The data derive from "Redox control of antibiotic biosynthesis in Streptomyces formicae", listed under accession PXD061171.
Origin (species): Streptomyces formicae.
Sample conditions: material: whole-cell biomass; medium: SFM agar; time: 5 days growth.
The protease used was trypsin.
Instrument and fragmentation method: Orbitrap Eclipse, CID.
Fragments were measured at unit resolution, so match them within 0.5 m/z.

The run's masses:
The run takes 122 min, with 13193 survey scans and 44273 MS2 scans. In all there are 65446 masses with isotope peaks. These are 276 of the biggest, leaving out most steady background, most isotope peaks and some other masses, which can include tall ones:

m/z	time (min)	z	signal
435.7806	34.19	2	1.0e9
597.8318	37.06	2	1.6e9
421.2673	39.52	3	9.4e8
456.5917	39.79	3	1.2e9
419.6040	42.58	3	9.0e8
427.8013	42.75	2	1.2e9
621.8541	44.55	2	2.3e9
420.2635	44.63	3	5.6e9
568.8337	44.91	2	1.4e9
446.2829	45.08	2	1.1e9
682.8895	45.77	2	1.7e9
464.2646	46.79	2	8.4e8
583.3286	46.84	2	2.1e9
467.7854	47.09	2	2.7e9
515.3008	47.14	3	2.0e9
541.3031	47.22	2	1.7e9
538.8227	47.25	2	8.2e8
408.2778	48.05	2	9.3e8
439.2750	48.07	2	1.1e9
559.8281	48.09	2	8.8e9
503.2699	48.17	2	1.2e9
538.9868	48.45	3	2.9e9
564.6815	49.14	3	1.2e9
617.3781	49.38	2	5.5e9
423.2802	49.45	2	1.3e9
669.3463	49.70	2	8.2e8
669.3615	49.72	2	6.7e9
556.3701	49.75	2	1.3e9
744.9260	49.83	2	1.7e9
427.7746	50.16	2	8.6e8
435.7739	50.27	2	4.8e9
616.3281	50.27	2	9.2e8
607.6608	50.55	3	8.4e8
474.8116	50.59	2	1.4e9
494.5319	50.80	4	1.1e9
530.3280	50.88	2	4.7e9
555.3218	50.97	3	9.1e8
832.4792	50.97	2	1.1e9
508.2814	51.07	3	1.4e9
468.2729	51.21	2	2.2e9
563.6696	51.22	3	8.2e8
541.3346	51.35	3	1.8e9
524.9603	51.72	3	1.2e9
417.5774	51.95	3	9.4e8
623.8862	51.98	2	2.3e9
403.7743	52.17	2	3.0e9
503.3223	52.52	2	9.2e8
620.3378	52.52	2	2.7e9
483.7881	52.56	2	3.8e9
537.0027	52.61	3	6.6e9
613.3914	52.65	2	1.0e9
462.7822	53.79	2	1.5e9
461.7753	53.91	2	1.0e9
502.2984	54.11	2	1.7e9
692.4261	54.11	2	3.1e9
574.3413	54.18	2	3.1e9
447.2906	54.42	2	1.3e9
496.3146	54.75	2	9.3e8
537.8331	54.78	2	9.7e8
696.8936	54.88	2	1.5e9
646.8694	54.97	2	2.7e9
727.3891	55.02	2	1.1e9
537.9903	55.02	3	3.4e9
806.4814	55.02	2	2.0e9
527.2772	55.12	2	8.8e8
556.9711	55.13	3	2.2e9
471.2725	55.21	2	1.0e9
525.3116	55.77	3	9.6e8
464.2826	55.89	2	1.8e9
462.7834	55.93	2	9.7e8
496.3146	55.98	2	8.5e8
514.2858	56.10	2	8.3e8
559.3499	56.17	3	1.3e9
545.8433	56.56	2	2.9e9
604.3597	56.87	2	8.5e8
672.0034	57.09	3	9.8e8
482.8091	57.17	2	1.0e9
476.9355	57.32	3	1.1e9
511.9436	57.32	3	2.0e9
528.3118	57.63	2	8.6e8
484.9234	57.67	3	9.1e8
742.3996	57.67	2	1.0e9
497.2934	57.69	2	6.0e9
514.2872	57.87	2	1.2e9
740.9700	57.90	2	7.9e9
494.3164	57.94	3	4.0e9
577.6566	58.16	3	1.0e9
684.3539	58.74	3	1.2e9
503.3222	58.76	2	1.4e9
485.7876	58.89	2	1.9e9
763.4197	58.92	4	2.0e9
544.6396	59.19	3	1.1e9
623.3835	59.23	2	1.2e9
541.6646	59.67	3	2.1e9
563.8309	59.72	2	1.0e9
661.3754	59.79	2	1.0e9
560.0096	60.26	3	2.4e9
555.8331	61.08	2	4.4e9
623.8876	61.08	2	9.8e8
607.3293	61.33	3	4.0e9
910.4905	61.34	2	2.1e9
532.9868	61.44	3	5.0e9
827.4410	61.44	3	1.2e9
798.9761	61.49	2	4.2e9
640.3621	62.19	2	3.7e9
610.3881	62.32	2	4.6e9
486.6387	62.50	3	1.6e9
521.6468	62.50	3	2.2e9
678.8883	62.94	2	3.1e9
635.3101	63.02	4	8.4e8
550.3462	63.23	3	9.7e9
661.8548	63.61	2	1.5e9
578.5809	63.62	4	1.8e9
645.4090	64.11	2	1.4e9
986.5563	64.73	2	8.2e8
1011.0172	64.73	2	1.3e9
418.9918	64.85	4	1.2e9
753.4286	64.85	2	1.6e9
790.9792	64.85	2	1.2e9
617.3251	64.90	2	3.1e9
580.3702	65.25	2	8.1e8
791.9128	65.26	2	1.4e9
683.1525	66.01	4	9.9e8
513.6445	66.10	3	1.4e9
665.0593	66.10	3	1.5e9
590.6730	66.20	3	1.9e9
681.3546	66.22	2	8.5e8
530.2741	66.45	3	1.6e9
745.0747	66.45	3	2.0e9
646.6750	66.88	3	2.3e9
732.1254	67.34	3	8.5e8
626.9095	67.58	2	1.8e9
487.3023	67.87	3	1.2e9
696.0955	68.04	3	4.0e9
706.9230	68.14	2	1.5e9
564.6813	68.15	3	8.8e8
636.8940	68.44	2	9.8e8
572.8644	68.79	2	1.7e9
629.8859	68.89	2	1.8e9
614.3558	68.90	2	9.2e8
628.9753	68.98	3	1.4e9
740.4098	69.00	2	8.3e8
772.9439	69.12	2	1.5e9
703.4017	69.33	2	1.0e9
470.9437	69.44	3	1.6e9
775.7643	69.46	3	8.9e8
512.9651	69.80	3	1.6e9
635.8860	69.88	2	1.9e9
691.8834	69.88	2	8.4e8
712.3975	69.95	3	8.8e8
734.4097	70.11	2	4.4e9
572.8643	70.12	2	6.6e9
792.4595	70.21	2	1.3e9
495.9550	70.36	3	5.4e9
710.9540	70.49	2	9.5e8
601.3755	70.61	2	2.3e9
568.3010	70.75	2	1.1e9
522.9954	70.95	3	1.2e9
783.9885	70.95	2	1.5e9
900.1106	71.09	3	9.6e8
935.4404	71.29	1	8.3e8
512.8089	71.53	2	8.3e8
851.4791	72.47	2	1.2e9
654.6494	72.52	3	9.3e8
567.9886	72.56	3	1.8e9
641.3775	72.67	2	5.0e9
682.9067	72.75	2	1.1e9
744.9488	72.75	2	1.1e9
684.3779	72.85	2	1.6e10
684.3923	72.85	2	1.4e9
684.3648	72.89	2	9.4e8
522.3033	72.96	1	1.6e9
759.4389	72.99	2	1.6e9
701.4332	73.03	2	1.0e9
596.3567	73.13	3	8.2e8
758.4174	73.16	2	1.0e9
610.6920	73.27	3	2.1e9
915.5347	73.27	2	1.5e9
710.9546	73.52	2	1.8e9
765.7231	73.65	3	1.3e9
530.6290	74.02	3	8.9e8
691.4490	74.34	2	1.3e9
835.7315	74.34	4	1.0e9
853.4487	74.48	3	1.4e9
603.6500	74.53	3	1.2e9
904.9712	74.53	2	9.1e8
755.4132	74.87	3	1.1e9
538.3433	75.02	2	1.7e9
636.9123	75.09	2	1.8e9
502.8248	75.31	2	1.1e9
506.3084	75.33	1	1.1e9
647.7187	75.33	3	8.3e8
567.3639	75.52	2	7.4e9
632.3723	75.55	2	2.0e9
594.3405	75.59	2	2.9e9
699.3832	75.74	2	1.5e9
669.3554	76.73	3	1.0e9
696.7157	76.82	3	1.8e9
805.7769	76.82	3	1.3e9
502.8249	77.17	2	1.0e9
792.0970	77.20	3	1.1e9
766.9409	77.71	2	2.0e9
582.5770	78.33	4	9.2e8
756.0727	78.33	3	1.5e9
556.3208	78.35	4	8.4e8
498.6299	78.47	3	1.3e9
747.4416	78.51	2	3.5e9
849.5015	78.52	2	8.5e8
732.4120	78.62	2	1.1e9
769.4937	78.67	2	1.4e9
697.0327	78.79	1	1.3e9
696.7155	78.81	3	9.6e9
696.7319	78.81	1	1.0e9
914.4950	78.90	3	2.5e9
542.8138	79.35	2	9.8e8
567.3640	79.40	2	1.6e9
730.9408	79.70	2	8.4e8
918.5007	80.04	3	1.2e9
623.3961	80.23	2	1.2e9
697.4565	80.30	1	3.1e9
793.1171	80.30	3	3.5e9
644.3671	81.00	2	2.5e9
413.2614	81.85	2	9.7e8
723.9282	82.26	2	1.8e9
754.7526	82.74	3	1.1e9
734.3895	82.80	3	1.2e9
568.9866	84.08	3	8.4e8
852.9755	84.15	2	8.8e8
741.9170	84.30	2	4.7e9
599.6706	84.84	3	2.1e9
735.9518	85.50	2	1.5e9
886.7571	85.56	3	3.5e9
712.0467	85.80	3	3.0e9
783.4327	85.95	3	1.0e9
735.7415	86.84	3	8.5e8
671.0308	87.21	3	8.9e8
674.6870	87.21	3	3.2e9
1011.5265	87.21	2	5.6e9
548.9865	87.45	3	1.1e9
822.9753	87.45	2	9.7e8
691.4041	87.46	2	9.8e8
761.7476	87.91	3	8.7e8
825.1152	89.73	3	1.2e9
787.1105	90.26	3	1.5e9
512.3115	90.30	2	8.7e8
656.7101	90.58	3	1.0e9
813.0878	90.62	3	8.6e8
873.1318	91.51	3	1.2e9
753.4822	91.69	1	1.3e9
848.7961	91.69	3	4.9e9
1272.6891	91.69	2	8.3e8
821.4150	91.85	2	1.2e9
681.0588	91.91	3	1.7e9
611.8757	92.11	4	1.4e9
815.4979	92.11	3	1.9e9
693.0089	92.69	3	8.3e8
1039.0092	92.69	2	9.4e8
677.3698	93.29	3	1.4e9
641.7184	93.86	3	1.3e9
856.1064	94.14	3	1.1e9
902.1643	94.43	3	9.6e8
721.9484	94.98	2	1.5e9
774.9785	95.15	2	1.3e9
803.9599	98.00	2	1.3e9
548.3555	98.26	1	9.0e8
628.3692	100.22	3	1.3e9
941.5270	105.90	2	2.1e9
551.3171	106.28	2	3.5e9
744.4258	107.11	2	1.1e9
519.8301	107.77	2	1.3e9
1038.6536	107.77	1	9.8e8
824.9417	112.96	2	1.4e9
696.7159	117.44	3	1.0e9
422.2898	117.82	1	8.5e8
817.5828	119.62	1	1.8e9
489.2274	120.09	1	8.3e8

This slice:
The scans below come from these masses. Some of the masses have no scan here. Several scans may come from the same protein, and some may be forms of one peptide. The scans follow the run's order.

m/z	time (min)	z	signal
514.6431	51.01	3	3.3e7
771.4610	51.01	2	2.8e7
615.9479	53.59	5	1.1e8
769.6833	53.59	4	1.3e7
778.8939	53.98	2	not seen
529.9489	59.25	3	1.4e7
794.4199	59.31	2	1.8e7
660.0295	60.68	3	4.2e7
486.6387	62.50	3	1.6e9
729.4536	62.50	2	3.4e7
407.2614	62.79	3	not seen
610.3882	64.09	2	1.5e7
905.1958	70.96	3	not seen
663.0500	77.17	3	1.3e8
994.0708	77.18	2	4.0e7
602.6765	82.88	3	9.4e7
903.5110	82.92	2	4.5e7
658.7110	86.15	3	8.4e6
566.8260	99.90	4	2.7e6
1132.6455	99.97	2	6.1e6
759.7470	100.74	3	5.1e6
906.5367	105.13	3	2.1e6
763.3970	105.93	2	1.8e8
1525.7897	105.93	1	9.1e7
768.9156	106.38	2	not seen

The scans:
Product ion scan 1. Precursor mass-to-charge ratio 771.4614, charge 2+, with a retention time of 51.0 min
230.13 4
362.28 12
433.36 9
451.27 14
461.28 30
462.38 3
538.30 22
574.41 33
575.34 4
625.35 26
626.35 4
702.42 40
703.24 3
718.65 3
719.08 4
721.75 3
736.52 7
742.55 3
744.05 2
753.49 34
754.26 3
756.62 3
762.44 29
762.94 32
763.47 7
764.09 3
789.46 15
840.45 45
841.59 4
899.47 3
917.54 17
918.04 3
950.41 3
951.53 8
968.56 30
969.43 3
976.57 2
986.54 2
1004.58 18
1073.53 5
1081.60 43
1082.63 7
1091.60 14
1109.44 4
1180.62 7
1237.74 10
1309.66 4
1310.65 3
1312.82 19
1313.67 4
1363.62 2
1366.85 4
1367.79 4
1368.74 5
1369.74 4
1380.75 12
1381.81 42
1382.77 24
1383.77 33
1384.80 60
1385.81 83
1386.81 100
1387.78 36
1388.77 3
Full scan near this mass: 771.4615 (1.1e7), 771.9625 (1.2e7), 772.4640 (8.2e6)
Annotation: 451.27 -> y1, 538.30 -> y2, 625.35 -> y3, 753.49 -> y4, 840.45 -> y5, 968.56 -> y6, 1081.60 -> y7, 1180.62 -> y8, 362.28 -> b1, 461.28 -> b2, 574.41 -> b3, 702.42 -> b4, 789.46 -> b5, 917.54 -> b6, 1004.58 -> b7, 1091.60 -> b8, 951.53 -> y6-NH3, 899.47 -> b6-H2O, 986.54 -> b7-H2O, 1073.53 -> b8-H2O, 976.57 -> a7, 433.36 -> a2 or y1-H2O, 762.44 -> parent-H2O²⁺, 462.38 -> b2 M+1, 575.34 -> b3 M+1, 626.35 -> y3 M+1, 703.24 -> b4 M+1, 841.59 -> y5 M+1, 969.43 -> y6 M+1, 1082.63 -> y7 M+1
Putative peptide: [TMTpro]-GVLQSQSSK[TMTpro]
Estimated confidence: almost certain, 99%
Next best: -

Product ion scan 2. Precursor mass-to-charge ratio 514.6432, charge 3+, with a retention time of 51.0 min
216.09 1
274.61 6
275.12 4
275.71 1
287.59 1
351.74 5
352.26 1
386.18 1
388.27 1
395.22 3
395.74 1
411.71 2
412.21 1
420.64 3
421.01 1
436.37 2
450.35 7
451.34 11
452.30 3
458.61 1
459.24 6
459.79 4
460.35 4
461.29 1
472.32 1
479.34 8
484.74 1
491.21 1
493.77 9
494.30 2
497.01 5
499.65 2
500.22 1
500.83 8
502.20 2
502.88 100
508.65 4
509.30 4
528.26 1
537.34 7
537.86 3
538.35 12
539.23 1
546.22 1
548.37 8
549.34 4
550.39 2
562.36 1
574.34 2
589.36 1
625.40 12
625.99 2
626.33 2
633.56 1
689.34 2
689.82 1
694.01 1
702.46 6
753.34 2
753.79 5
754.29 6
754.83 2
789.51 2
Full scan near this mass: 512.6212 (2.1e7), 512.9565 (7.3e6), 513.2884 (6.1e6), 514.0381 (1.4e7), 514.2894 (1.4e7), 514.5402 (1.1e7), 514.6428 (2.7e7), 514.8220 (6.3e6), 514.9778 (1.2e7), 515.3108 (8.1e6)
Same neutral mass as scan 1, at another charge and at about the same time. The peaks in common include that scan's b3, b4, y1, y2 and y3.
Annotation: 451.34 -> y1, 538.35 -> y2, 625.40 -> y3, 574.34 -> b3, 702.46 -> b4, 351.74 -> b4²⁺, 395.22 -> b5²⁺, 459.24 -> b6²⁺, 502.88 -> b7²⁺, 493.77 -> b7-H2O²⁺, 537.34 -> b8-H2O²⁺, 452.30 -> y1 M+1, 539.23 -> y2 M+1
Putative peptide: [TMTpro]-GVLQSQSSK[TMTpro]
Estimated confidence: highly likely, 90%
Next best: -

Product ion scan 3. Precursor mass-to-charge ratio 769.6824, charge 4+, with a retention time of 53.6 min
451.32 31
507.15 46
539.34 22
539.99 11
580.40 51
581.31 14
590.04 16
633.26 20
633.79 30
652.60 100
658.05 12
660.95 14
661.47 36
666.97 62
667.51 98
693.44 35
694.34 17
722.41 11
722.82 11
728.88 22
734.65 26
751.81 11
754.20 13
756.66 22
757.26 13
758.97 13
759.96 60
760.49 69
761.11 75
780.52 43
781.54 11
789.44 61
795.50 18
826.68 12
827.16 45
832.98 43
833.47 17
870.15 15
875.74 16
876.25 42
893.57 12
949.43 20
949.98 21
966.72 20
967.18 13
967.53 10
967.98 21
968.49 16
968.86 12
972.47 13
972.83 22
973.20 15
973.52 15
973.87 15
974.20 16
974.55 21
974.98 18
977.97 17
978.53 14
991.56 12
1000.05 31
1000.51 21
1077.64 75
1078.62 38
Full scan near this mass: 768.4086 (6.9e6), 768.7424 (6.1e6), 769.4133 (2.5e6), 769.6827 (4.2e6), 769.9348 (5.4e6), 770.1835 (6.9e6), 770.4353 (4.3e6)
Annotation: 451.32 -> y1, 580.40 -> y2, 693.44 -> y3, 780.52 -> y4, 893.57 -> y5, 1077.64 -> y7, 539.34 -> y7²⁺, 590.04 -> y8²⁺, 759.96 -> b8²⁺, 949.98 -> b12²⁺, 1000.05 -> b13²⁺, 832.98 -> b18³⁺, 581.31 -> y2 M+1, 694.34 -> y3 M+1, 781.54 -> y4 M+1, 1078.62 -> y7 M+1
Putative peptide: [TMTpro]-RPGNQNK[TMTpro]DGNAHTPSLSLEK[TMTpro]
Estimated confidence: almost certain, 99%
Next best: -

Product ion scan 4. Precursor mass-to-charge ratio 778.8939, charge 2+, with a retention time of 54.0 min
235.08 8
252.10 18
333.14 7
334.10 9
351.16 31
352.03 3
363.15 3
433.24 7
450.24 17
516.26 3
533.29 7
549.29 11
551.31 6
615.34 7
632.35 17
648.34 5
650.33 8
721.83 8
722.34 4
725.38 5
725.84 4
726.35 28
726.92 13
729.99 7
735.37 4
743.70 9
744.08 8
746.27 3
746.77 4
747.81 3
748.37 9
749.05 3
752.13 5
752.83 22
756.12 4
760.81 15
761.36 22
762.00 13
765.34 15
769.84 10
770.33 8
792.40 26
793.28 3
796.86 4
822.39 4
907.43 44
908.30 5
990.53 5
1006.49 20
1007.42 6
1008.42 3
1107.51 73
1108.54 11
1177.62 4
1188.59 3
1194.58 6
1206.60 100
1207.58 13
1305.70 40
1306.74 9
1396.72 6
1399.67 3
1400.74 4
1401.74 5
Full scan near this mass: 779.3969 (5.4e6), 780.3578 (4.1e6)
Annotation: 363.15 -> y3, 549.29 -> y4, 648.34 -> y5, 735.37 -> y6, 792.40 -> y7, 907.43 -> y8, 1006.49 -> y9, 1107.51 -> y10, 1206.60 -> y11, 1305.70 -> y12, 721.83 -> y13²⁺, 252.10 -> b2, 351.16 -> b3, 450.24 -> b4, 551.31 -> b5, 650.33 -> b6, 765.34 -> b7, 822.39 -> b8, 1194.58 -> b11, 1188.59 -> y11-H2O, 235.08 -> b2-NH3, 333.14 -> b3-H2O, 334.10 -> b3-NH3, 433.24 -> b4-NH3, 533.29 -> b5-H2O, 632.35 -> b6-H2O, 748.37 -> b7-NH3, 990.53 -> b10-H2O, 1177.62 -> b11-NH3, 769.84 -> parent-H2O²⁺, 352.03 -> b3 M+1, 793.28 -> y7 M+1, 908.30 -> y8 M+1, 1007.42 -> y9 M+1, 1108.54 -> y10 M+1, 1207.58 -> y11 M+1, 1306.74 -> y12 M+1
Putative peptide: NHVVTVDGSVWSTR
Estimated confidence: almost certain, 99%
Next best: -

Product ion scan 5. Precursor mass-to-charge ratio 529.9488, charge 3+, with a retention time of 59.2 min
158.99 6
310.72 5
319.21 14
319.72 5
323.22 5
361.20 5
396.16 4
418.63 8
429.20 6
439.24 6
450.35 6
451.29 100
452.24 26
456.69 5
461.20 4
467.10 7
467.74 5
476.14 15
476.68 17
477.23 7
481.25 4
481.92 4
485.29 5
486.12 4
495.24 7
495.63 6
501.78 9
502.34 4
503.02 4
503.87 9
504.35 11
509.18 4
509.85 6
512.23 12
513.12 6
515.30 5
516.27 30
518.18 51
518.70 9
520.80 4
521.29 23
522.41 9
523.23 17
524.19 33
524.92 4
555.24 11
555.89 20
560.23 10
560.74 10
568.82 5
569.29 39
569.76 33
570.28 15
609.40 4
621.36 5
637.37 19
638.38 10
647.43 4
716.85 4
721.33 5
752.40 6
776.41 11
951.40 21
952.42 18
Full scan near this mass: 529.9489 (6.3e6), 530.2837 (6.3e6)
Annotation: 451.29 -> y1, 637.37 -> y2, 319.21 -> y2²⁺, 752.40 -> y3, 568.82 -> y7²⁺, 523.23 -> b2, 721.33 -> b4, 361.20 -> b4²⁺, 951.40 -> b6, 495.24 -> a2, 524.19 -> parent-H2O³⁺, 158.99 -> immonium W, 638.38 -> y2 M+1
Putative peptide: [TMTpro]-M[Oxidation]APTDDWK[TMTpro]
Estimated confidence: almost certain, 99%
Next best: -

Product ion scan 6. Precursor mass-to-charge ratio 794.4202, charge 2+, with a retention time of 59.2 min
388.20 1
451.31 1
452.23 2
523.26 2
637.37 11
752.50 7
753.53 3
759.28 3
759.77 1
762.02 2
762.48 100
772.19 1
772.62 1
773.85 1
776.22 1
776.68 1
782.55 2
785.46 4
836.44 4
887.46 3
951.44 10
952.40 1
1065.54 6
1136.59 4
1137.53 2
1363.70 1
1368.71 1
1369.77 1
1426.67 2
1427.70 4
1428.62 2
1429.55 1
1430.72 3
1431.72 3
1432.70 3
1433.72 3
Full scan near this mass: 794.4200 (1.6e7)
Same neutral mass as scan 5, at another charge and at about the same time. Recurring here: that scan's b2, b6, y1, y2 and y3.
Annotation: 451.31 -> y1, 637.37 -> y2, 752.50 -> y3, 1065.54 -> y6, 1136.59 -> y7, 452.23 -> b1, 523.26 -> b2, 836.44 -> b5, 951.44 -> b6, 785.46 -> parent-H2O²⁺, 753.53 -> y3 M+1, 952.40 -> b6 M+1
Putative peptide: [TMTpro]-M[Oxidation]APTDDWK[TMTpro]
Estimated confidence: almost certain, 99%
Next best: -

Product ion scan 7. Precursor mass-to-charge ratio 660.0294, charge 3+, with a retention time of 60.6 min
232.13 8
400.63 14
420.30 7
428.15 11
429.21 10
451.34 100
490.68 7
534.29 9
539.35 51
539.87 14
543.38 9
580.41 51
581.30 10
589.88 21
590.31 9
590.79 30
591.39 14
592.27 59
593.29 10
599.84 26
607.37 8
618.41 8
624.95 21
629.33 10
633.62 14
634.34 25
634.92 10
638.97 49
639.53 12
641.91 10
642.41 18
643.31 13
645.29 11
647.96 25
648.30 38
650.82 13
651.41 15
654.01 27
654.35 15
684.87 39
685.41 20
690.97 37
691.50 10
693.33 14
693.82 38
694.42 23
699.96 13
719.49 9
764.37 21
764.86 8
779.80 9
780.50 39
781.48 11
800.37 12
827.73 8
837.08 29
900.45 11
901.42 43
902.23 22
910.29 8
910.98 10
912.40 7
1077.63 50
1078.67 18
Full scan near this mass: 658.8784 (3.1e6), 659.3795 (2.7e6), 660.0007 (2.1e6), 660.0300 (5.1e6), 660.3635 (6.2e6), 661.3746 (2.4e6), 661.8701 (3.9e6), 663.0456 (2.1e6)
Compared with scan 3, the neutral mass is about 1097.63 Da lighter. Recurring here: scan 3's y1, y2, y3, y4, y7, y7²⁺ and y8²⁺.
Annotation: 451.34 -> y1, 580.41 -> y2, 693.33 -> y3, 780.50 -> y4, 1077.63 -> y7, 539.35 -> y7²⁺, 589.88 -> y8²⁺, 693.82 -> y10²⁺, 779.80 -> y12²⁺, 420.30 -> b1, 592.27 -> b3, 800.37 -> b5, 901.42 -> b6, 543.38 -> b8²⁺, 599.84 -> b9²⁺, 699.96 -> b11²⁺, 764.37 -> b12²⁺, 645.29 -> b4-H2O, 534.29 -> b8-H2O²⁺, 590.79 -> b9-H2O²⁺, 634.34 -> b10-H2O²⁺, 690.97 -> b11-H2O²⁺, 654.01 -> parent-H2O³⁺, 581.30 -> y2 M+1, 593.29 -> b3 M+1, 781.48 -> y4 M+1, 902.23 -> b6 M+1, 1078.67 -> y7 M+1
Putative peptide: [TMTpro]-DGN[Deamidated]AHTPSLSLEK[TMTpro]
Estimated confidence: highly likely, 90%
Next best: -

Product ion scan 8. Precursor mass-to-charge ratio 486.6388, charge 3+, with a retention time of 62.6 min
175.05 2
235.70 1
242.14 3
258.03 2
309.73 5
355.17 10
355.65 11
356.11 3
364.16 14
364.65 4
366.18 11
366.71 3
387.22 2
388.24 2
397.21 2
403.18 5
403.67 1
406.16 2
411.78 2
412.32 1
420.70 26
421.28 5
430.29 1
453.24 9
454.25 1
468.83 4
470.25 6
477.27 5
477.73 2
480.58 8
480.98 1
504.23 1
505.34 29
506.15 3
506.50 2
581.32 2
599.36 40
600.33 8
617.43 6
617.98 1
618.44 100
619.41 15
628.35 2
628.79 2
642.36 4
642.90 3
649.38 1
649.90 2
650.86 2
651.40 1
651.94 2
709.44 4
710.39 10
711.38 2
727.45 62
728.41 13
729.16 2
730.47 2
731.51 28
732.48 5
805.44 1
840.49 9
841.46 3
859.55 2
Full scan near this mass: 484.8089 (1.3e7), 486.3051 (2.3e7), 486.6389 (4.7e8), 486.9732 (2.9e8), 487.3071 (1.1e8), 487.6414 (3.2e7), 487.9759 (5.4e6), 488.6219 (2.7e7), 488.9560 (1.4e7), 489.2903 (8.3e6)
Annotation: 364.16 -> y6²⁺, 840.49 -> y7, 420.70 -> y7²⁺, 406.16 -> b1, 505.34 -> b2, 618.44 -> b3, 642.36 -> b9²⁺, 709.44 -> y6-NH3, 506.15 -> b2 M+1, 619.41 -> b3 M+1, 841.46 -> y7 M+1
Putative peptide: [TMTpro]-TVLNVELPLR
Estimated confidence: highly likely, 95%
Next best: -

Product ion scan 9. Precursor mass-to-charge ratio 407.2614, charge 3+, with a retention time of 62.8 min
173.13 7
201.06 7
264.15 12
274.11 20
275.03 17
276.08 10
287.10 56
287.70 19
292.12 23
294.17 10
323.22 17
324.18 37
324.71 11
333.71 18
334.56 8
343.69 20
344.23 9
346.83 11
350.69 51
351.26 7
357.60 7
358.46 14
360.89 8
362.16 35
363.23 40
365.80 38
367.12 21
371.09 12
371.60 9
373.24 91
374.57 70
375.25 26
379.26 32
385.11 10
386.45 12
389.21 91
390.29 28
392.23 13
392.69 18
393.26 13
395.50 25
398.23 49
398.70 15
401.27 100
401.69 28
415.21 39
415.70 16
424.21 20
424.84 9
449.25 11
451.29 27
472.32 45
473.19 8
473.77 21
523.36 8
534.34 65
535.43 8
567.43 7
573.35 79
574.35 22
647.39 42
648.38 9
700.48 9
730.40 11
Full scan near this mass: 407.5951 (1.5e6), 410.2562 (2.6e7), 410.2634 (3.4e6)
Annotation: 274.11 -> y2, 373.24 -> y3, 472.32 -> y4, 573.35 -> y5, 287.10 -> y5²⁺, 343.69 -> y6²⁺, 379.26 -> y7²⁺, 362.16 -> b1, 534.34 -> b3, 647.39 -> b4, 324.18 -> b4²⁺, 374.57 -> b5²⁺, 424.21 -> b6²⁺, 473.77 -> b7²⁺, 523.36 -> b8²⁺, 730.40 -> b5-H2O, 365.80 -> b5-H2O²⁺, 415.21 -> b6-H2O²⁺, 401.27 -> parent-H2O³⁺, 473.19 -> y4 M+1, 535.43 -> b3 M+1, 574.35 -> y5 M+1, 648.38 -> b4 M+1
Putative peptide: [TMTpro]-GTAITVVVR
Estimated confidence: almost certain, 99%
Next best: -

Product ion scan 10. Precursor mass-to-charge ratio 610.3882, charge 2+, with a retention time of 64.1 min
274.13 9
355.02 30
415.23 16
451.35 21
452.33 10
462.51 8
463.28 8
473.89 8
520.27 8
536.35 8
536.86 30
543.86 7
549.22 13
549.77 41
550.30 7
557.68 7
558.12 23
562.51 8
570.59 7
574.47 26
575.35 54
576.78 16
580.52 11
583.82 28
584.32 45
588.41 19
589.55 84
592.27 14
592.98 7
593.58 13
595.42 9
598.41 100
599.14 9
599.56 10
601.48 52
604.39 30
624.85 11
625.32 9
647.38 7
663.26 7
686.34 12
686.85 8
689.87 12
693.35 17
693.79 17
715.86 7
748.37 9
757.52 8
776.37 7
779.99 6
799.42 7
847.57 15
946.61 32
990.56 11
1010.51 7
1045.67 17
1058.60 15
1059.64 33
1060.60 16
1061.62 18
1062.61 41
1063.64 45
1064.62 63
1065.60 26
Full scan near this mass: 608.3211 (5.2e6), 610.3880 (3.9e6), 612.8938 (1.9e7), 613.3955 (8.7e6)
Annotation: 274.13 -> y2, 686.34 -> y6, 757.52 -> y7, 647.38 -> b4, 748.37 -> b5, 847.57 -> b6, 946.61 -> b7, 1045.67 -> b8, 601.48 -> parent-H2O²⁺
Putative peptide: [TMTpro]-GTAITVVVR
Estimated confidence: highly likely, 90%
Next best: -

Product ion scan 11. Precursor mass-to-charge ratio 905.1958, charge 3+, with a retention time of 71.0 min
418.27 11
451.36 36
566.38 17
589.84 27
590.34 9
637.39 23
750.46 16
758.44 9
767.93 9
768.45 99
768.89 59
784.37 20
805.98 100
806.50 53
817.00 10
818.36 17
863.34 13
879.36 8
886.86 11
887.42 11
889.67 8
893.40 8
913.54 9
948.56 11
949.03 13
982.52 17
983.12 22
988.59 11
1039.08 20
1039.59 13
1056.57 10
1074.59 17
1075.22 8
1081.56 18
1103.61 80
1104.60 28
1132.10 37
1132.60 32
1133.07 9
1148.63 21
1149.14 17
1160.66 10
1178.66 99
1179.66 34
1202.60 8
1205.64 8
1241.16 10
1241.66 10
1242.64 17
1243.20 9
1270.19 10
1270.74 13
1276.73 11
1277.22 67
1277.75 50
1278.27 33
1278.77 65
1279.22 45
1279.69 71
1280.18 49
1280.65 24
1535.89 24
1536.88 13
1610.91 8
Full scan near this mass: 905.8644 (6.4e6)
Annotation: 451.36 -> y1, 566.38 -> y2, 637.39 -> y3, 750.46 -> y4, 913.54 -> y5, 1081.56 -> y7, 1178.66 -> y8, 589.84 -> y8²⁺, 1610.91 -> y9, 805.98 -> y9²⁺, 949.03 -> y12²⁺, 1148.63 -> y16²⁺, 418.27 -> b1, 818.36 -> b5, 988.59 -> b7, 1103.61 -> b8, 1535.89 -> b9, 768.45 -> b9²⁺, 817.00 -> b10²⁺, 982.52 -> b13²⁺, 1039.08 -> b14²⁺, 1074.59 -> b15²⁺, 1132.10 -> b16²⁺, 1160.66 -> y8-H2O, 1104.60 -> b8 M+1, 1179.66 -> y8 M+1, 1536.88 -> b9 M+1
Putative peptide: [TMTpro]-ITNGQGLDK[TMTpro]PPAYLADK[TMTpro]
Estimated confidence: almost certain, 99%
Next best: -

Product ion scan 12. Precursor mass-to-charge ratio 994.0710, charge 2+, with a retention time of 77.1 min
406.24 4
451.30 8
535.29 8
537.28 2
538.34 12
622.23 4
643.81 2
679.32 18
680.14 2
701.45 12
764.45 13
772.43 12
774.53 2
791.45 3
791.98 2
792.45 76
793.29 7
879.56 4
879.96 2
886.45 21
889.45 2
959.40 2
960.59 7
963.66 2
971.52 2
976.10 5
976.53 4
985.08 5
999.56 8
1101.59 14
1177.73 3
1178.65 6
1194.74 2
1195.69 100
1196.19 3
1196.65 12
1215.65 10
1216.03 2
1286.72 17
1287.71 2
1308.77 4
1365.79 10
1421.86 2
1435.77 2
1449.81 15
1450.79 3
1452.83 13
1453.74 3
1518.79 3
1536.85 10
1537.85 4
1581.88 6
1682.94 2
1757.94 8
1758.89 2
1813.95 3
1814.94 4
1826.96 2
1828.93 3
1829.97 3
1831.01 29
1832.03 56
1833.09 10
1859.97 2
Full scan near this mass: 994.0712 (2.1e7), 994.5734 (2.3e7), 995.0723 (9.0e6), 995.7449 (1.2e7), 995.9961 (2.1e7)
Annotation: 451.30 -> y1, 538.34 -> y2, 701.45 -> y3, 772.43 -> y4, 886.45 -> y5, 999.56 -> y6, 1195.69 -> y8, 1308.77 -> y9, 1365.79 -> y10, 1452.83 -> y11, 1581.88 -> y12, 791.45 -> y12²⁺, 406.24 -> b1, 535.29 -> b2, 622.23 -> b3, 679.32 -> b4, 792.45 -> b5, 889.45 -> b6, 1101.59 -> b8, 1215.65 -> b9, 1286.72 -> b10, 1449.81 -> b11, 1536.85 -> b12, 1177.73 -> y8-H2O, 1178.65 -> y8-NH3, 1435.77 -> y11-NH3, 971.52 -> b7-NH3, 1518.79 -> b12-H2O, 764.45 -> a5, 960.59 -> a7, 985.08 -> parent-H2O²⁺, 680.14 -> b4 M+1, 793.29 -> b5 M+1, 1287.71 -> b10 M+1, 1450.79 -> b11 M+1, 1453.74 -> y11 M+1, 1537.85 -> b12 M+1
Putative peptide: [TMTpro]-TESGLPVLNAYSK[TMTpro]
Estimated confidence: almost certain, 99%
Next best: -

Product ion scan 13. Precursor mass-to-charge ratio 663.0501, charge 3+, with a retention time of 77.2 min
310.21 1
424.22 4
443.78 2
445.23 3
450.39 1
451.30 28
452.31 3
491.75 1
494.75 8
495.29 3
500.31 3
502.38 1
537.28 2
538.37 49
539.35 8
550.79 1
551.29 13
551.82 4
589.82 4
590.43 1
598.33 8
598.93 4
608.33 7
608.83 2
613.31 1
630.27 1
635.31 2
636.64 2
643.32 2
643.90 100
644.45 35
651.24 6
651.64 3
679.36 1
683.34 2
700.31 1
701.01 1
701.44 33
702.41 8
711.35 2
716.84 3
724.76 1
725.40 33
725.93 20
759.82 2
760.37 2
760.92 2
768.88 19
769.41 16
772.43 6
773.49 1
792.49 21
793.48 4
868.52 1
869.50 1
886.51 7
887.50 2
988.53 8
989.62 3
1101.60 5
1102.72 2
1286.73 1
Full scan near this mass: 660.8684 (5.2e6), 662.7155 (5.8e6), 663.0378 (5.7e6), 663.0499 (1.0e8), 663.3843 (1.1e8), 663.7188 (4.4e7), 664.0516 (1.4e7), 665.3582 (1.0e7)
Same neutral mass as scan 12, in a different charge state and at about the same time. Recurring here: that scan's b5, b8, b10, y1, y2, y3, y4 and y5.
Annotation: 451.30 -> y1, 538.37 -> y2, 701.44 -> y3, 772.43 -> y4, 886.51 -> y5, 443.78 -> y5²⁺, 500.31 -> y6²⁺, 598.33 -> y8²⁺, 679.36 -> b4, 792.49 -> b5, 445.23 -> b6²⁺, 988.53 -> b7, 494.75 -> b7²⁺, 1101.60 -> b8, 551.29 -> b8²⁺, 608.33 -> b9²⁺, 1286.73 -> b10, 643.90 -> b10²⁺, 725.40 -> b11²⁺, 768.88 -> b12²⁺, 452.31 -> y1 M+1, 539.35 -> y2 M+1, 702.41 -> y3 M+1, 773.49 -> y4 M+1, 793.48 -> b5 M+1, 887.50 -> y5 M+1, 989.62 -> b7 M+1, 1102.72 -> b8 M+1
Putative peptide: [TMTpro]-TESGLPVLNAYSK[TMTpro]
Estimated confidence: almost certain, 99%
Next best: -

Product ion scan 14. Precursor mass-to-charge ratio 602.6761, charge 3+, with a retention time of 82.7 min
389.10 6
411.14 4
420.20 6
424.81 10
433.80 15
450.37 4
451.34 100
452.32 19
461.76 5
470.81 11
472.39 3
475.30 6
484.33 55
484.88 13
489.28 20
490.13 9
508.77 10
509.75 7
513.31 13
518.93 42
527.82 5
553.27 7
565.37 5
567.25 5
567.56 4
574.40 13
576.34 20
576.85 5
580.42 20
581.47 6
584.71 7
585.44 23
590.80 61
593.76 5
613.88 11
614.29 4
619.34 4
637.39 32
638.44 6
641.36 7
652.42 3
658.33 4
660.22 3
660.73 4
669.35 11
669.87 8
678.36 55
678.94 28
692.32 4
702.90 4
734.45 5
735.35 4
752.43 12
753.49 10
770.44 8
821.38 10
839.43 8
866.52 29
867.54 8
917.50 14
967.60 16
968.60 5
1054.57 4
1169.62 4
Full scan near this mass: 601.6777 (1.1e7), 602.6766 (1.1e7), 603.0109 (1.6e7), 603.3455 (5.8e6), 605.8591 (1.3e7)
Annotation: 451.34 -> y1, 580.42 -> y2, 637.39 -> y3, 752.43 -> y4, 839.43 -> y5, 420.20 -> y5²⁺, 470.81 -> y6²⁺, 565.37 -> b2, 652.42 -> b3, 866.52 -> b5, 433.80 -> b5²⁺, 967.60 -> b6, 484.33 -> b6²⁺, 1054.57 -> b7, 1169.62 -> b8, 585.44 -> b8²⁺, 613.88 -> b9²⁺, 734.45 -> y4-H2O, 424.81 -> b5-H2O²⁺, 475.30 -> b6-H2O²⁺, 518.93 -> b7-H2O²⁺, 576.34 -> b8-H2O²⁺, 678.36 -> b10²⁺ or y10²⁺, 581.47 -> y2 M+1, 638.44 -> y3 M+1, 867.54 -> b5 M+1, 968.60 -> b6 M+1
Putative peptide: [TMTpro]-FLSTLTSDGEK[TMTpro]
Estimated confidence: almost certain, 99%
Next best: -

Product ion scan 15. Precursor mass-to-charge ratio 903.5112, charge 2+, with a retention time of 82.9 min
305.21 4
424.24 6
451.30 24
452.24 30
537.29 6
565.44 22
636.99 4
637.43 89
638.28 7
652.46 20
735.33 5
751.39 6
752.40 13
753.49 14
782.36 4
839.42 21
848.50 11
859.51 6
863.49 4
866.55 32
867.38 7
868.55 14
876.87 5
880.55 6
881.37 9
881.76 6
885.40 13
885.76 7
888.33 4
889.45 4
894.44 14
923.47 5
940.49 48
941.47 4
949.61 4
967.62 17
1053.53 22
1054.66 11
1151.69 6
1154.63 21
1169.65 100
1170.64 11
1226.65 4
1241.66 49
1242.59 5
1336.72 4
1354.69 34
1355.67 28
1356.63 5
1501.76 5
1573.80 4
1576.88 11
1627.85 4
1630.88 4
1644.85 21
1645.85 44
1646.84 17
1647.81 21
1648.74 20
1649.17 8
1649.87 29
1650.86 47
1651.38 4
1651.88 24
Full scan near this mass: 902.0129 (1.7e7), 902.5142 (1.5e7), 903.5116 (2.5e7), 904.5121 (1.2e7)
The same neutral mass as scan 14, at another charge and at about the same time. Recurring here: that scan's b5, b6, b7, b8, y1, y3, y4 and y5.
Annotation: 451.30 -> y1, 637.43 -> y3, 752.40 -> y4, 839.42 -> y5, 940.49 -> y6, 1053.53 -> y7, 1154.63 -> y8, 1241.66 -> y9, 1354.69 -> y10, 452.24 -> b1, 565.44 -> b2, 652.46 -> b3, 753.49 -> b4, 866.55 -> b5, 967.62 -> b6, 1054.66 -> b7, 1169.65 -> b8, 1226.65 -> b9, 923.47 -> y6-NH3, 1336.72 -> y10-H2O, 848.50 -> b5-H2O, 949.61 -> b6-H2O, 1151.69 -> b8-H2O, 424.24 -> a1, 537.29 -> a2, 894.44 -> parent-H2O²⁺, 638.28 -> y3 M+1, 867.38 -> b5 M+1, 941.47 -> y6 M+1, 1170.64 -> b8 M+1, 1242.59 -> y9 M+1
Putative peptide: [TMTpro]-FLSTLTSDGEK[TMTpro]
Estimated confidence: almost certain, 99%
Next best: -

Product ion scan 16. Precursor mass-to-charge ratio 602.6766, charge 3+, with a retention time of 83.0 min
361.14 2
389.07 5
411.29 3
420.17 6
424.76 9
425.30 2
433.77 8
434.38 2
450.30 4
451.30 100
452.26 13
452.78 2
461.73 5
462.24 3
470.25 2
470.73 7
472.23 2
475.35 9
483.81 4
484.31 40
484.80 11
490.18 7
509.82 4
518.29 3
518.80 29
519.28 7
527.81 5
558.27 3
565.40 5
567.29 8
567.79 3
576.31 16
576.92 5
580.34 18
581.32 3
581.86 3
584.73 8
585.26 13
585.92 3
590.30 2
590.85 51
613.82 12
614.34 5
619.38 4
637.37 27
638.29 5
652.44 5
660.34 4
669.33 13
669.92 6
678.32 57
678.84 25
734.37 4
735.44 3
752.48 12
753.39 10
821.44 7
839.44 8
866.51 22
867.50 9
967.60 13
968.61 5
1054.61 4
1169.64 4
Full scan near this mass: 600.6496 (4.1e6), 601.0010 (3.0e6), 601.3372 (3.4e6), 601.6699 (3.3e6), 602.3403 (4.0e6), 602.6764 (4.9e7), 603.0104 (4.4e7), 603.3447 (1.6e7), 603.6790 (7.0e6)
The same neutral mass as scan 15, in a different charge state and at about the same time. Shared peaks include that scan's b5, b6, b7, b8, y1, y3, y4 and y5.
Annotation: 451.30 -> y1, 580.34 -> y2, 637.37 -> y3, 752.48 -> y4, 839.44 -> y5, 420.17 -> y5²⁺, 470.73 -> y6²⁺, 565.40 -> b2, 652.44 -> b3, 866.51 -> b5, 433.77 -> b5²⁺, 967.60 -> b6, 484.31 -> b6²⁺, 1054.61 -> b7, 1169.64 -> b8, 585.26 -> b8²⁺, 613.82 -> b9²⁺, 678.84 -> b10²⁺, 619.38 -> y3-H2O, 734.37 -> y4-H2O, 821.44 -> y5-H2O, 424.76 -> b5-H2O²⁺, 475.35 -> b6-H2O²⁺, 576.31 -> b8-H2O²⁺, 581.32 -> y2 M+1, 638.29 -> y3 M+1, 867.50 -> b5 M+1, 968.61 -> b6 M+1
Putative peptide: [TMTpro]-FLSTLTSDGEK[TMTpro]
Estimated confidence: almost certain, 99%
Next best: -

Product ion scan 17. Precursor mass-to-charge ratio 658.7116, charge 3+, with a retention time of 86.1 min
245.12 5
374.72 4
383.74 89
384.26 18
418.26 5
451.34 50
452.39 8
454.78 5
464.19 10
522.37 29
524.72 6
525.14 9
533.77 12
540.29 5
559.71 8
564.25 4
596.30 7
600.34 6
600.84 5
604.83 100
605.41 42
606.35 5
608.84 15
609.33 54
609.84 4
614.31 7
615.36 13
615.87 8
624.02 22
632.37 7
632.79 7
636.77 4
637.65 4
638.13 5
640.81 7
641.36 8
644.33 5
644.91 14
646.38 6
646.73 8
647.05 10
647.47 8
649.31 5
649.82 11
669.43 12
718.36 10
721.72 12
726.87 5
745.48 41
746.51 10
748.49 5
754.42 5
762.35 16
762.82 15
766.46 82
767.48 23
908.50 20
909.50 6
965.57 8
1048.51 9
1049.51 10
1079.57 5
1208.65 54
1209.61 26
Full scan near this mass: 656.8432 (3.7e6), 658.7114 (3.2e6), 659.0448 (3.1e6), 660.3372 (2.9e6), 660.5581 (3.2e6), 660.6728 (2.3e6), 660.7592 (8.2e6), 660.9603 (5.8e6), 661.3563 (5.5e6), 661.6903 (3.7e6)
Annotation: 451.34 -> y1, 522.37 -> y2, 669.43 -> y3, 766.46 -> y4, 383.74 -> y4²⁺, 533.77 -> y7²⁺, 615.36 -> y8²⁺, 721.72 -> y10²⁺, 418.26 -> b1, 646.38 -> b3, 745.48 -> b4, 908.50 -> b5, 965.57 -> b6, 1079.57 -> b7, 540.29 -> b7²⁺, 1208.65 -> b8, 604.83 -> b8²⁺, 726.87 -> b10²⁺, 762.35 -> b11²⁺, 748.49 -> y4-H2O, 644.33 -> b9-H2O²⁺, 718.36 -> b10-H2O²⁺ or b10-NH3²⁺, 452.39 -> y1 M+1, 746.51 -> b4 M+1, 767.48 -> y4 M+1, 909.50 -> b5 M+1, 1209.61 -> b8 M+1
Putative peptide: [TMTpro]-IDLVYGNEPFAK[TMTpro]
Estimated confidence: almost certain, 99%
Next best: -

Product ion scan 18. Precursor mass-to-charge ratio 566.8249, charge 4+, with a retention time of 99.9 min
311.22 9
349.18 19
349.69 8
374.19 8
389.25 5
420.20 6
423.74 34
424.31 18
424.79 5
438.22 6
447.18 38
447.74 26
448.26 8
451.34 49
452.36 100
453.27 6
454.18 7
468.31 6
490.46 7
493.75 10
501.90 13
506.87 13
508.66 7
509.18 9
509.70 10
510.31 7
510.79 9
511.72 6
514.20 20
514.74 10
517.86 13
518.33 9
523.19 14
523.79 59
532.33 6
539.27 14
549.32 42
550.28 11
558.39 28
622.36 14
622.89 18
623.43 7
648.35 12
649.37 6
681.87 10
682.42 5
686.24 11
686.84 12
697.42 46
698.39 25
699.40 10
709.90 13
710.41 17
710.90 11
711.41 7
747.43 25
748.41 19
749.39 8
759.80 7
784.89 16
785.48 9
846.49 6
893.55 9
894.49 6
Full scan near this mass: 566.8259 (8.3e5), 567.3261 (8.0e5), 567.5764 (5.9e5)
Annotation: 451.34 -> y1, 697.42 -> y3, 893.55 -> y5, 447.18 -> y5²⁺, 709.90 -> y10²⁺, 759.80 -> y11²⁺, 420.20 -> b1, 648.35 -> b3, 747.43 -> b4, 846.49 -> b5, 423.74 -> b5²⁺, 452.36 -> b6²⁺, 622.36 -> b9²⁺, 549.32 -> y2-NH3, 550.28 -> y2-NH3 M+1, 649.37 -> b3 M+1, 698.39 -> y3 M+1, 894.49 -> y5 M+1
Putative peptide: [TMTpro]-DIDVVGNLLQPVMDK[TMTpro]
Estimated confidence: almost certain, 99%
Next best: -

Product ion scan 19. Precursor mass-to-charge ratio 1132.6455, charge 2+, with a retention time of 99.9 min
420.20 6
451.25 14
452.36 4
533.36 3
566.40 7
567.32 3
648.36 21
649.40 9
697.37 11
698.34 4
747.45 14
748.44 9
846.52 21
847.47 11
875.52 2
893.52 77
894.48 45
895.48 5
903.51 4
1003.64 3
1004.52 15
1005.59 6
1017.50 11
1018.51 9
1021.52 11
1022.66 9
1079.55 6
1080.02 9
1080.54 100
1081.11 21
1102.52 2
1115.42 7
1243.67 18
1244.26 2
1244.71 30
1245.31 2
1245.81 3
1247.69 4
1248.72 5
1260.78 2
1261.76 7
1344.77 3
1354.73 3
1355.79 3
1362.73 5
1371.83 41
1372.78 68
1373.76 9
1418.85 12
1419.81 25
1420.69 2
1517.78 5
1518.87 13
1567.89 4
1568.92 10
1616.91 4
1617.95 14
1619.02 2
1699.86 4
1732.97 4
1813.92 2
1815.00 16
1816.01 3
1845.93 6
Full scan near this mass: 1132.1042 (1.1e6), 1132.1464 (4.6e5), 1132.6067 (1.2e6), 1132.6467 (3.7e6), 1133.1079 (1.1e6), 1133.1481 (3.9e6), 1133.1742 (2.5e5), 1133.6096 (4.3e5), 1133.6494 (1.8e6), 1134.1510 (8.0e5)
Same neutral mass as scan 18, at another charge and at about the same time. The peaks in common include that scan's b1, b3, b4, b5, y1, y3 and y5.
Annotation: 451.25 -> y1, 566.40 -> y2, 697.37 -> y3, 893.52 -> y5, 1021.52 -> y6, 1247.69 -> y8, 1418.85 -> y10, 1517.78 -> y11, 1616.91 -> y12, 420.20 -> b1, 533.36 -> b2, 648.36 -> b3, 747.45 -> b4, 846.52 -> b5, 903.51 -> b6, 1017.50 -> b7, 1243.67 -> b9, 1371.83 -> b10, 1567.89 -> b12, 1813.92 -> b14, 1003.64 -> y6-H2O, 1004.52 -> y6-NH3, 1344.77 -> y9-NH3, 1354.73 -> b10-NH3, 452.36 -> y1 M+1, 567.32 -> y2 M+1, 649.40 -> b3 M+1, 698.34 -> y3 M+1, 847.47 -> b5 M+1, 894.48 -> y5 M+1, 1005.59 -> y6-NH3 M+1, 1018.51 -> b7 M+1
Putative peptide: [TMTpro]-DIDVVGNLLQPVMDK[TMTpro]
Estimated confidence: almost certain, 99%
Next best: -

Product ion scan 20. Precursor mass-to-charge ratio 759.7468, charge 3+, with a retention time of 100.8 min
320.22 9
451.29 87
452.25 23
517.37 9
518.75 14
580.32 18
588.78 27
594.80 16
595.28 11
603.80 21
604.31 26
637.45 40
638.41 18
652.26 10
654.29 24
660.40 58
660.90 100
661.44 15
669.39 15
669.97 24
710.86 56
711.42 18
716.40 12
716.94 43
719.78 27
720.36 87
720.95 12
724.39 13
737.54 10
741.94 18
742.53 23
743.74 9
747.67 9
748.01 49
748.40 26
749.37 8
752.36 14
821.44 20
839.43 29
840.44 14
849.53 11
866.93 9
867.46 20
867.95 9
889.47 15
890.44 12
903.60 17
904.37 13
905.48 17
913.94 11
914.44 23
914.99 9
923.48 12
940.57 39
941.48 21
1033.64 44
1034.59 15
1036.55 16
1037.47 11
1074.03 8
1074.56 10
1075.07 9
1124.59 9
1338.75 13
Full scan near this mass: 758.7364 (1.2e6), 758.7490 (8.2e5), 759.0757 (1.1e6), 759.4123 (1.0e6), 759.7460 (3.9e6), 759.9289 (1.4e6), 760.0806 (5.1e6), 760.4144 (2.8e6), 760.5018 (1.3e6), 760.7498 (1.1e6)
Relative to scan 16, the neutral mass is about 471.21 Da heavier. The peaks in common include that scan's y1, y2, y3, y4 and y5. Shifted by that mass, divided by the ion's charge: scan 16's b2 to 1036.55 (b6 here), b6²⁺ to 720.36 (b10²⁺ here), b9²⁺ to 849.53 (b13²⁺ here), b10²⁺ to 914.44 (b14²⁺ here).
Annotation: 451.29 -> y1, 580.32 -> y2, 637.45 -> y3, 752.36 -> y4, 839.43 -> y5, 940.57 -> y6, 923.48 -> b5, 1036.55 -> b6, 720.36 -> b10²⁺, 849.53 -> b13²⁺, 914.44 -> b14²⁺, 603.80 -> b8-H2O²⁺, 660.40 -> b9-H2O²⁺, 710.86 -> b10-H2O²⁺, 748.40 -> a4, 452.25 -> y1 M+1, 638.41 -> y3 M+1, 840.44 -> y5 M+1, 941.48 -> y6 M+1, 1037.47 -> b6 M+1
Putative peptide: [TMTpro]-GDWLFLSTLTSDGEK[TMTpro]
Estimated confidence: almost certain, 99%
Next best: -

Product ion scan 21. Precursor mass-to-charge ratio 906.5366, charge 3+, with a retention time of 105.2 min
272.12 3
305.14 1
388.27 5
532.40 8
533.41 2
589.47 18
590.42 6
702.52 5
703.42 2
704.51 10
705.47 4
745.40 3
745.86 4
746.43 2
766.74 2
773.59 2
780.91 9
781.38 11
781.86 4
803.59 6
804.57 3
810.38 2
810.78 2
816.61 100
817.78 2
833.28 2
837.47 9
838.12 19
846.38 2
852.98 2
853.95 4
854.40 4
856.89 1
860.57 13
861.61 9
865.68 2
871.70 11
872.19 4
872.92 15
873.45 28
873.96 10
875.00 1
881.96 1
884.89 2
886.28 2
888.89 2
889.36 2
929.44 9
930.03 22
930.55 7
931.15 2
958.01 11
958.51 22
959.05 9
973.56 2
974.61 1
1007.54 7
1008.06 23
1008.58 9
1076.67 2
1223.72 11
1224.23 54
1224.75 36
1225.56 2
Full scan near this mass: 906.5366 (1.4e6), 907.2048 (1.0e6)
Annotation: 272.12 -> y3, 704.51 -> y4, 803.59 -> y5, 860.57 -> y6, 973.56 -> y7, 745.40 -> b11²⁺, 781.38 -> b12²⁺, 837.47 -> b13²⁺, 873.45 -> b14²⁺, 930.03 -> b15²⁺, 958.51 -> b16²⁺, 1008.06 -> b17²⁺, 1223.72 -> b18²⁺, 705.47 -> y4 M+1, 804.57 -> y5 M+1, 861.61 -> y6 M+1, 974.61 -> y7 M+1
Putative peptide: [TMTpro]-VVTLTQEDLDAALALGVK[TMTpro]PVG
Estimated confidence: highly likely, 90%
Next best: -

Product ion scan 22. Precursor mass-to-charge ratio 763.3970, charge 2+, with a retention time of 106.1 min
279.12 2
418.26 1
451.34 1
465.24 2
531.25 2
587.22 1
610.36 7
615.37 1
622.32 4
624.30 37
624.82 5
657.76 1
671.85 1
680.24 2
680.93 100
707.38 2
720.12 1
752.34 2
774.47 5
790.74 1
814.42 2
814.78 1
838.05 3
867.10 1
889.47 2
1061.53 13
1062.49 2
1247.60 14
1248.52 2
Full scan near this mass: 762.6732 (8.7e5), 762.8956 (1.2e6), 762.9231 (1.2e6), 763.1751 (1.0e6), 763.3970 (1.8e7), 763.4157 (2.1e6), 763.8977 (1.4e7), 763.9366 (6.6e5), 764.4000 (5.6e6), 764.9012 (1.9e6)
Annotation: 279.12 -> y2, 465.24 -> y3, 418.26 -> b1, 774.47 -> b4, 889.47 -> b5, 1061.53 -> b7, 1247.60 -> b8, 1062.49 -> b7 M+1, 1248.52 -> b8 M+1
Putative peptide: [TMTpro]-INEIDGDWLF
Estimated confidence: highly likely, 90%
Next best: -

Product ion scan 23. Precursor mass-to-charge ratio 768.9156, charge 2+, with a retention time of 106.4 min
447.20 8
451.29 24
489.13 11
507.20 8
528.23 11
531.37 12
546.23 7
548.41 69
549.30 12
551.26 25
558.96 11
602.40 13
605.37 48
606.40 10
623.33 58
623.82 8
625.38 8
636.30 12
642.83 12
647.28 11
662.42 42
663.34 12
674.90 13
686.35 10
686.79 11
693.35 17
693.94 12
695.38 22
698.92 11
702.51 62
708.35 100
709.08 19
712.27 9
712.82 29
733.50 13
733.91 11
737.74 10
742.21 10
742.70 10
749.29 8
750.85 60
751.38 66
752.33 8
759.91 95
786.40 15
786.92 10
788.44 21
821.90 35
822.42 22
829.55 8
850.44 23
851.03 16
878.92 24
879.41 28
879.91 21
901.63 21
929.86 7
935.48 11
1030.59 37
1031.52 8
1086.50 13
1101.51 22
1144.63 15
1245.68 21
Annotation: 507.20 -> y5, 636.30 -> y6, 749.29 -> y7, 935.48 -> y8, 531.37 -> b2, 602.40 -> b3, 788.44 -> b4, 901.63 -> b5, 1030.59 -> b6, 1144.63 -> b7, 1245.68 -> b8, 489.13 -> y5-H2O, 1101.51 -> y10-H2O, 759.91 -> parent-H2O²⁺, 1031.52 -> b6 M+1
Putative peptide: [TMTpro]-LLAWLENTGTD
Estimated confidence: almost certain, 99%
Next best: -

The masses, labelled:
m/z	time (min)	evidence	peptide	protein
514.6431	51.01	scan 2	[TMTpro]-GVLQSQSSK[TMTpro]	Aminopeptidase N (A0A291QL00)
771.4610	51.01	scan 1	[TMTpro]-GVLQSQSSK[TMTpro]	Aminopeptidase N (A0A291QL00)
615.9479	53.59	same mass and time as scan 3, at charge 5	[TMTpro]-RPGNQNK[TMTpro]DGNAHTPSLSLEK[TMTpro]	Iron(III) dicitrate transport system, periplasmic iron-binding protein FecB (A0A291Q9R6)
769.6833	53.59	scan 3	[TMTpro]-RPGNQNK[TMTpro]DGNAHTPSLSLEK[TMTpro]	Iron(III) dicitrate transport system, periplasmic iron-binding protein FecB (A0A291Q9R6)
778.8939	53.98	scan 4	NHVVTVDGSVWSTR	Iron(III) dicitrate transport system, periplasmic iron-binding protein FecB (A0A291Q9R6)
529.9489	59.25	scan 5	[TMTpro]-M[Oxidation]APTDDWK[TMTpro]	Iron(III) dicitrate transport system, periplasmic iron-binding protein FecB (A0A291Q9R6)
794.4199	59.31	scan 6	[TMTpro]-M[Oxidation]APTDDWK[TMTpro]	Iron(III) dicitrate transport system, periplasmic iron-binding protein FecB (A0A291Q9R6)
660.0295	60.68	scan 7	[TMTpro]-DGN[Deamidated]AHTPSLSLEK[TMTpro]	Iron(III) dicitrate transport system, periplasmic iron-binding protein FecB (A0A291Q9R6)
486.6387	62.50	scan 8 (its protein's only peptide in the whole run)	[TMTpro]-TVLNVELPLR	Siderophore biosynthesis non-ribosomal peptide synthetase modules, Bacillibactin synthetase component F (A0A291Q9S9) (rests on one peptide)
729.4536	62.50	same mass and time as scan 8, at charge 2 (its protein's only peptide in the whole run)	[TMTpro]-TVLNVELPLR	Siderophore biosynthesis non-ribosomal peptide synthetase modules, Bacillibactin synthetase component F (A0A291Q9S9) (rests on one peptide)
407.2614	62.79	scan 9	[TMTpro]-GTAITVVVR	Aminopeptidase N (A0A291QL00)
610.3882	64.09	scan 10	[TMTpro]-GTAITVVVR	Aminopeptidase N (A0A291QL00)
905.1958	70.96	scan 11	[TMTpro]-ITNGQGLDK[TMTpro]PPAYLADK[TMTpro]	Iron(III) dicitrate transport system, periplasmic iron-binding protein FecB (A0A291Q9R6)
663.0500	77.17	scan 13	[TMTpro]-TESGLPVLNAYSK[TMTpro]	Aminopeptidase N (A0A291QL00)
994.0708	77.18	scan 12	[TMTpro]-TESGLPVLNAYSK[TMTpro]	Aminopeptidase N (A0A291QL00)
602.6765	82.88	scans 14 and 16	[TMTpro]-FLSTLTSDGEK[TMTpro]	Iron(III) dicitrate transport system, periplasmic iron-binding protein FecB (A0A291Q9R6)
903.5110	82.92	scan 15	[TMTpro]-FLSTLTSDGEK[TMTpro]	Iron(III) dicitrate transport system, periplasmic iron-binding protein FecB (A0A291Q9R6)
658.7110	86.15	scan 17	[TMTpro]-IDLVYGNEPFAK[TMTpro]	Exodeoxyribonuclease III (A0A291QJP9)
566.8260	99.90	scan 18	[TMTpro]-DIDVVGNLLQPVMDK[TMTpro]	Iron(III) dicitrate transport system, periplasmic iron-binding protein FecB (A0A291Q9R6)
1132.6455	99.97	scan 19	[TMTpro]-DIDVVGNLLQPVMDK[TMTpro]	Iron(III) dicitrate transport system, periplasmic iron-binding protein FecB (A0A291Q9R6)
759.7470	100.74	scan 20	[TMTpro]-GDWLFLSTLTSDGEK[TMTpro]	Iron(III) dicitrate transport system, periplasmic iron-binding protein FecB (A0A291Q9R6)
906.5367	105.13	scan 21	[TMTpro]-VVTLTQEDLDAALALGVK[TMTpro]PVG	Iron(III) dicitrate transport system, periplasmic iron-binding protein FecB (A0A291Q9R6)
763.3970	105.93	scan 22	[TMTpro]-INEIDGDWLF	Iron(III) dicitrate transport system, periplasmic iron-binding protein FecB (A0A291Q9R6)
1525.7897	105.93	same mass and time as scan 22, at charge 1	[TMTpro]-INEIDGDWLF	Iron(III) dicitrate transport system, periplasmic iron-binding protein FecB (A0A291Q9R6)
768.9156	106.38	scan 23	[TMTpro]-LLAWLENTGTD	Exodeoxyribonuclease III (A0A291QJP9)

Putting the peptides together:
- Scans 1, 2, 9, 10, 12 and 13: 3 peptides of Aminopeptidase N (KY5_7107c, A0A291QL00). These scans cover residues 120-128, 192-200 and 233-245 of its 505 residues.
- Scans 3, 4, 5, 6, 7, 11, 14, 15, 16, 18, 19, 20, 21 and 22: 10 peptides of Iron(III) dicitrate transport system, periplasmic iron-binding protein FecB (KY5_3421, A0A291Q9R6). These scans cover residues 73-110, 113-127, 161-168, 240-279 and 299-312 of its 331 residues.
- Scans 17 and 23: 2 peptides of Exodeoxyribonuclease III (KY5_6655, A0A291QJP9). These scans cover residues 18-28 and 219-230 of its 259 residues.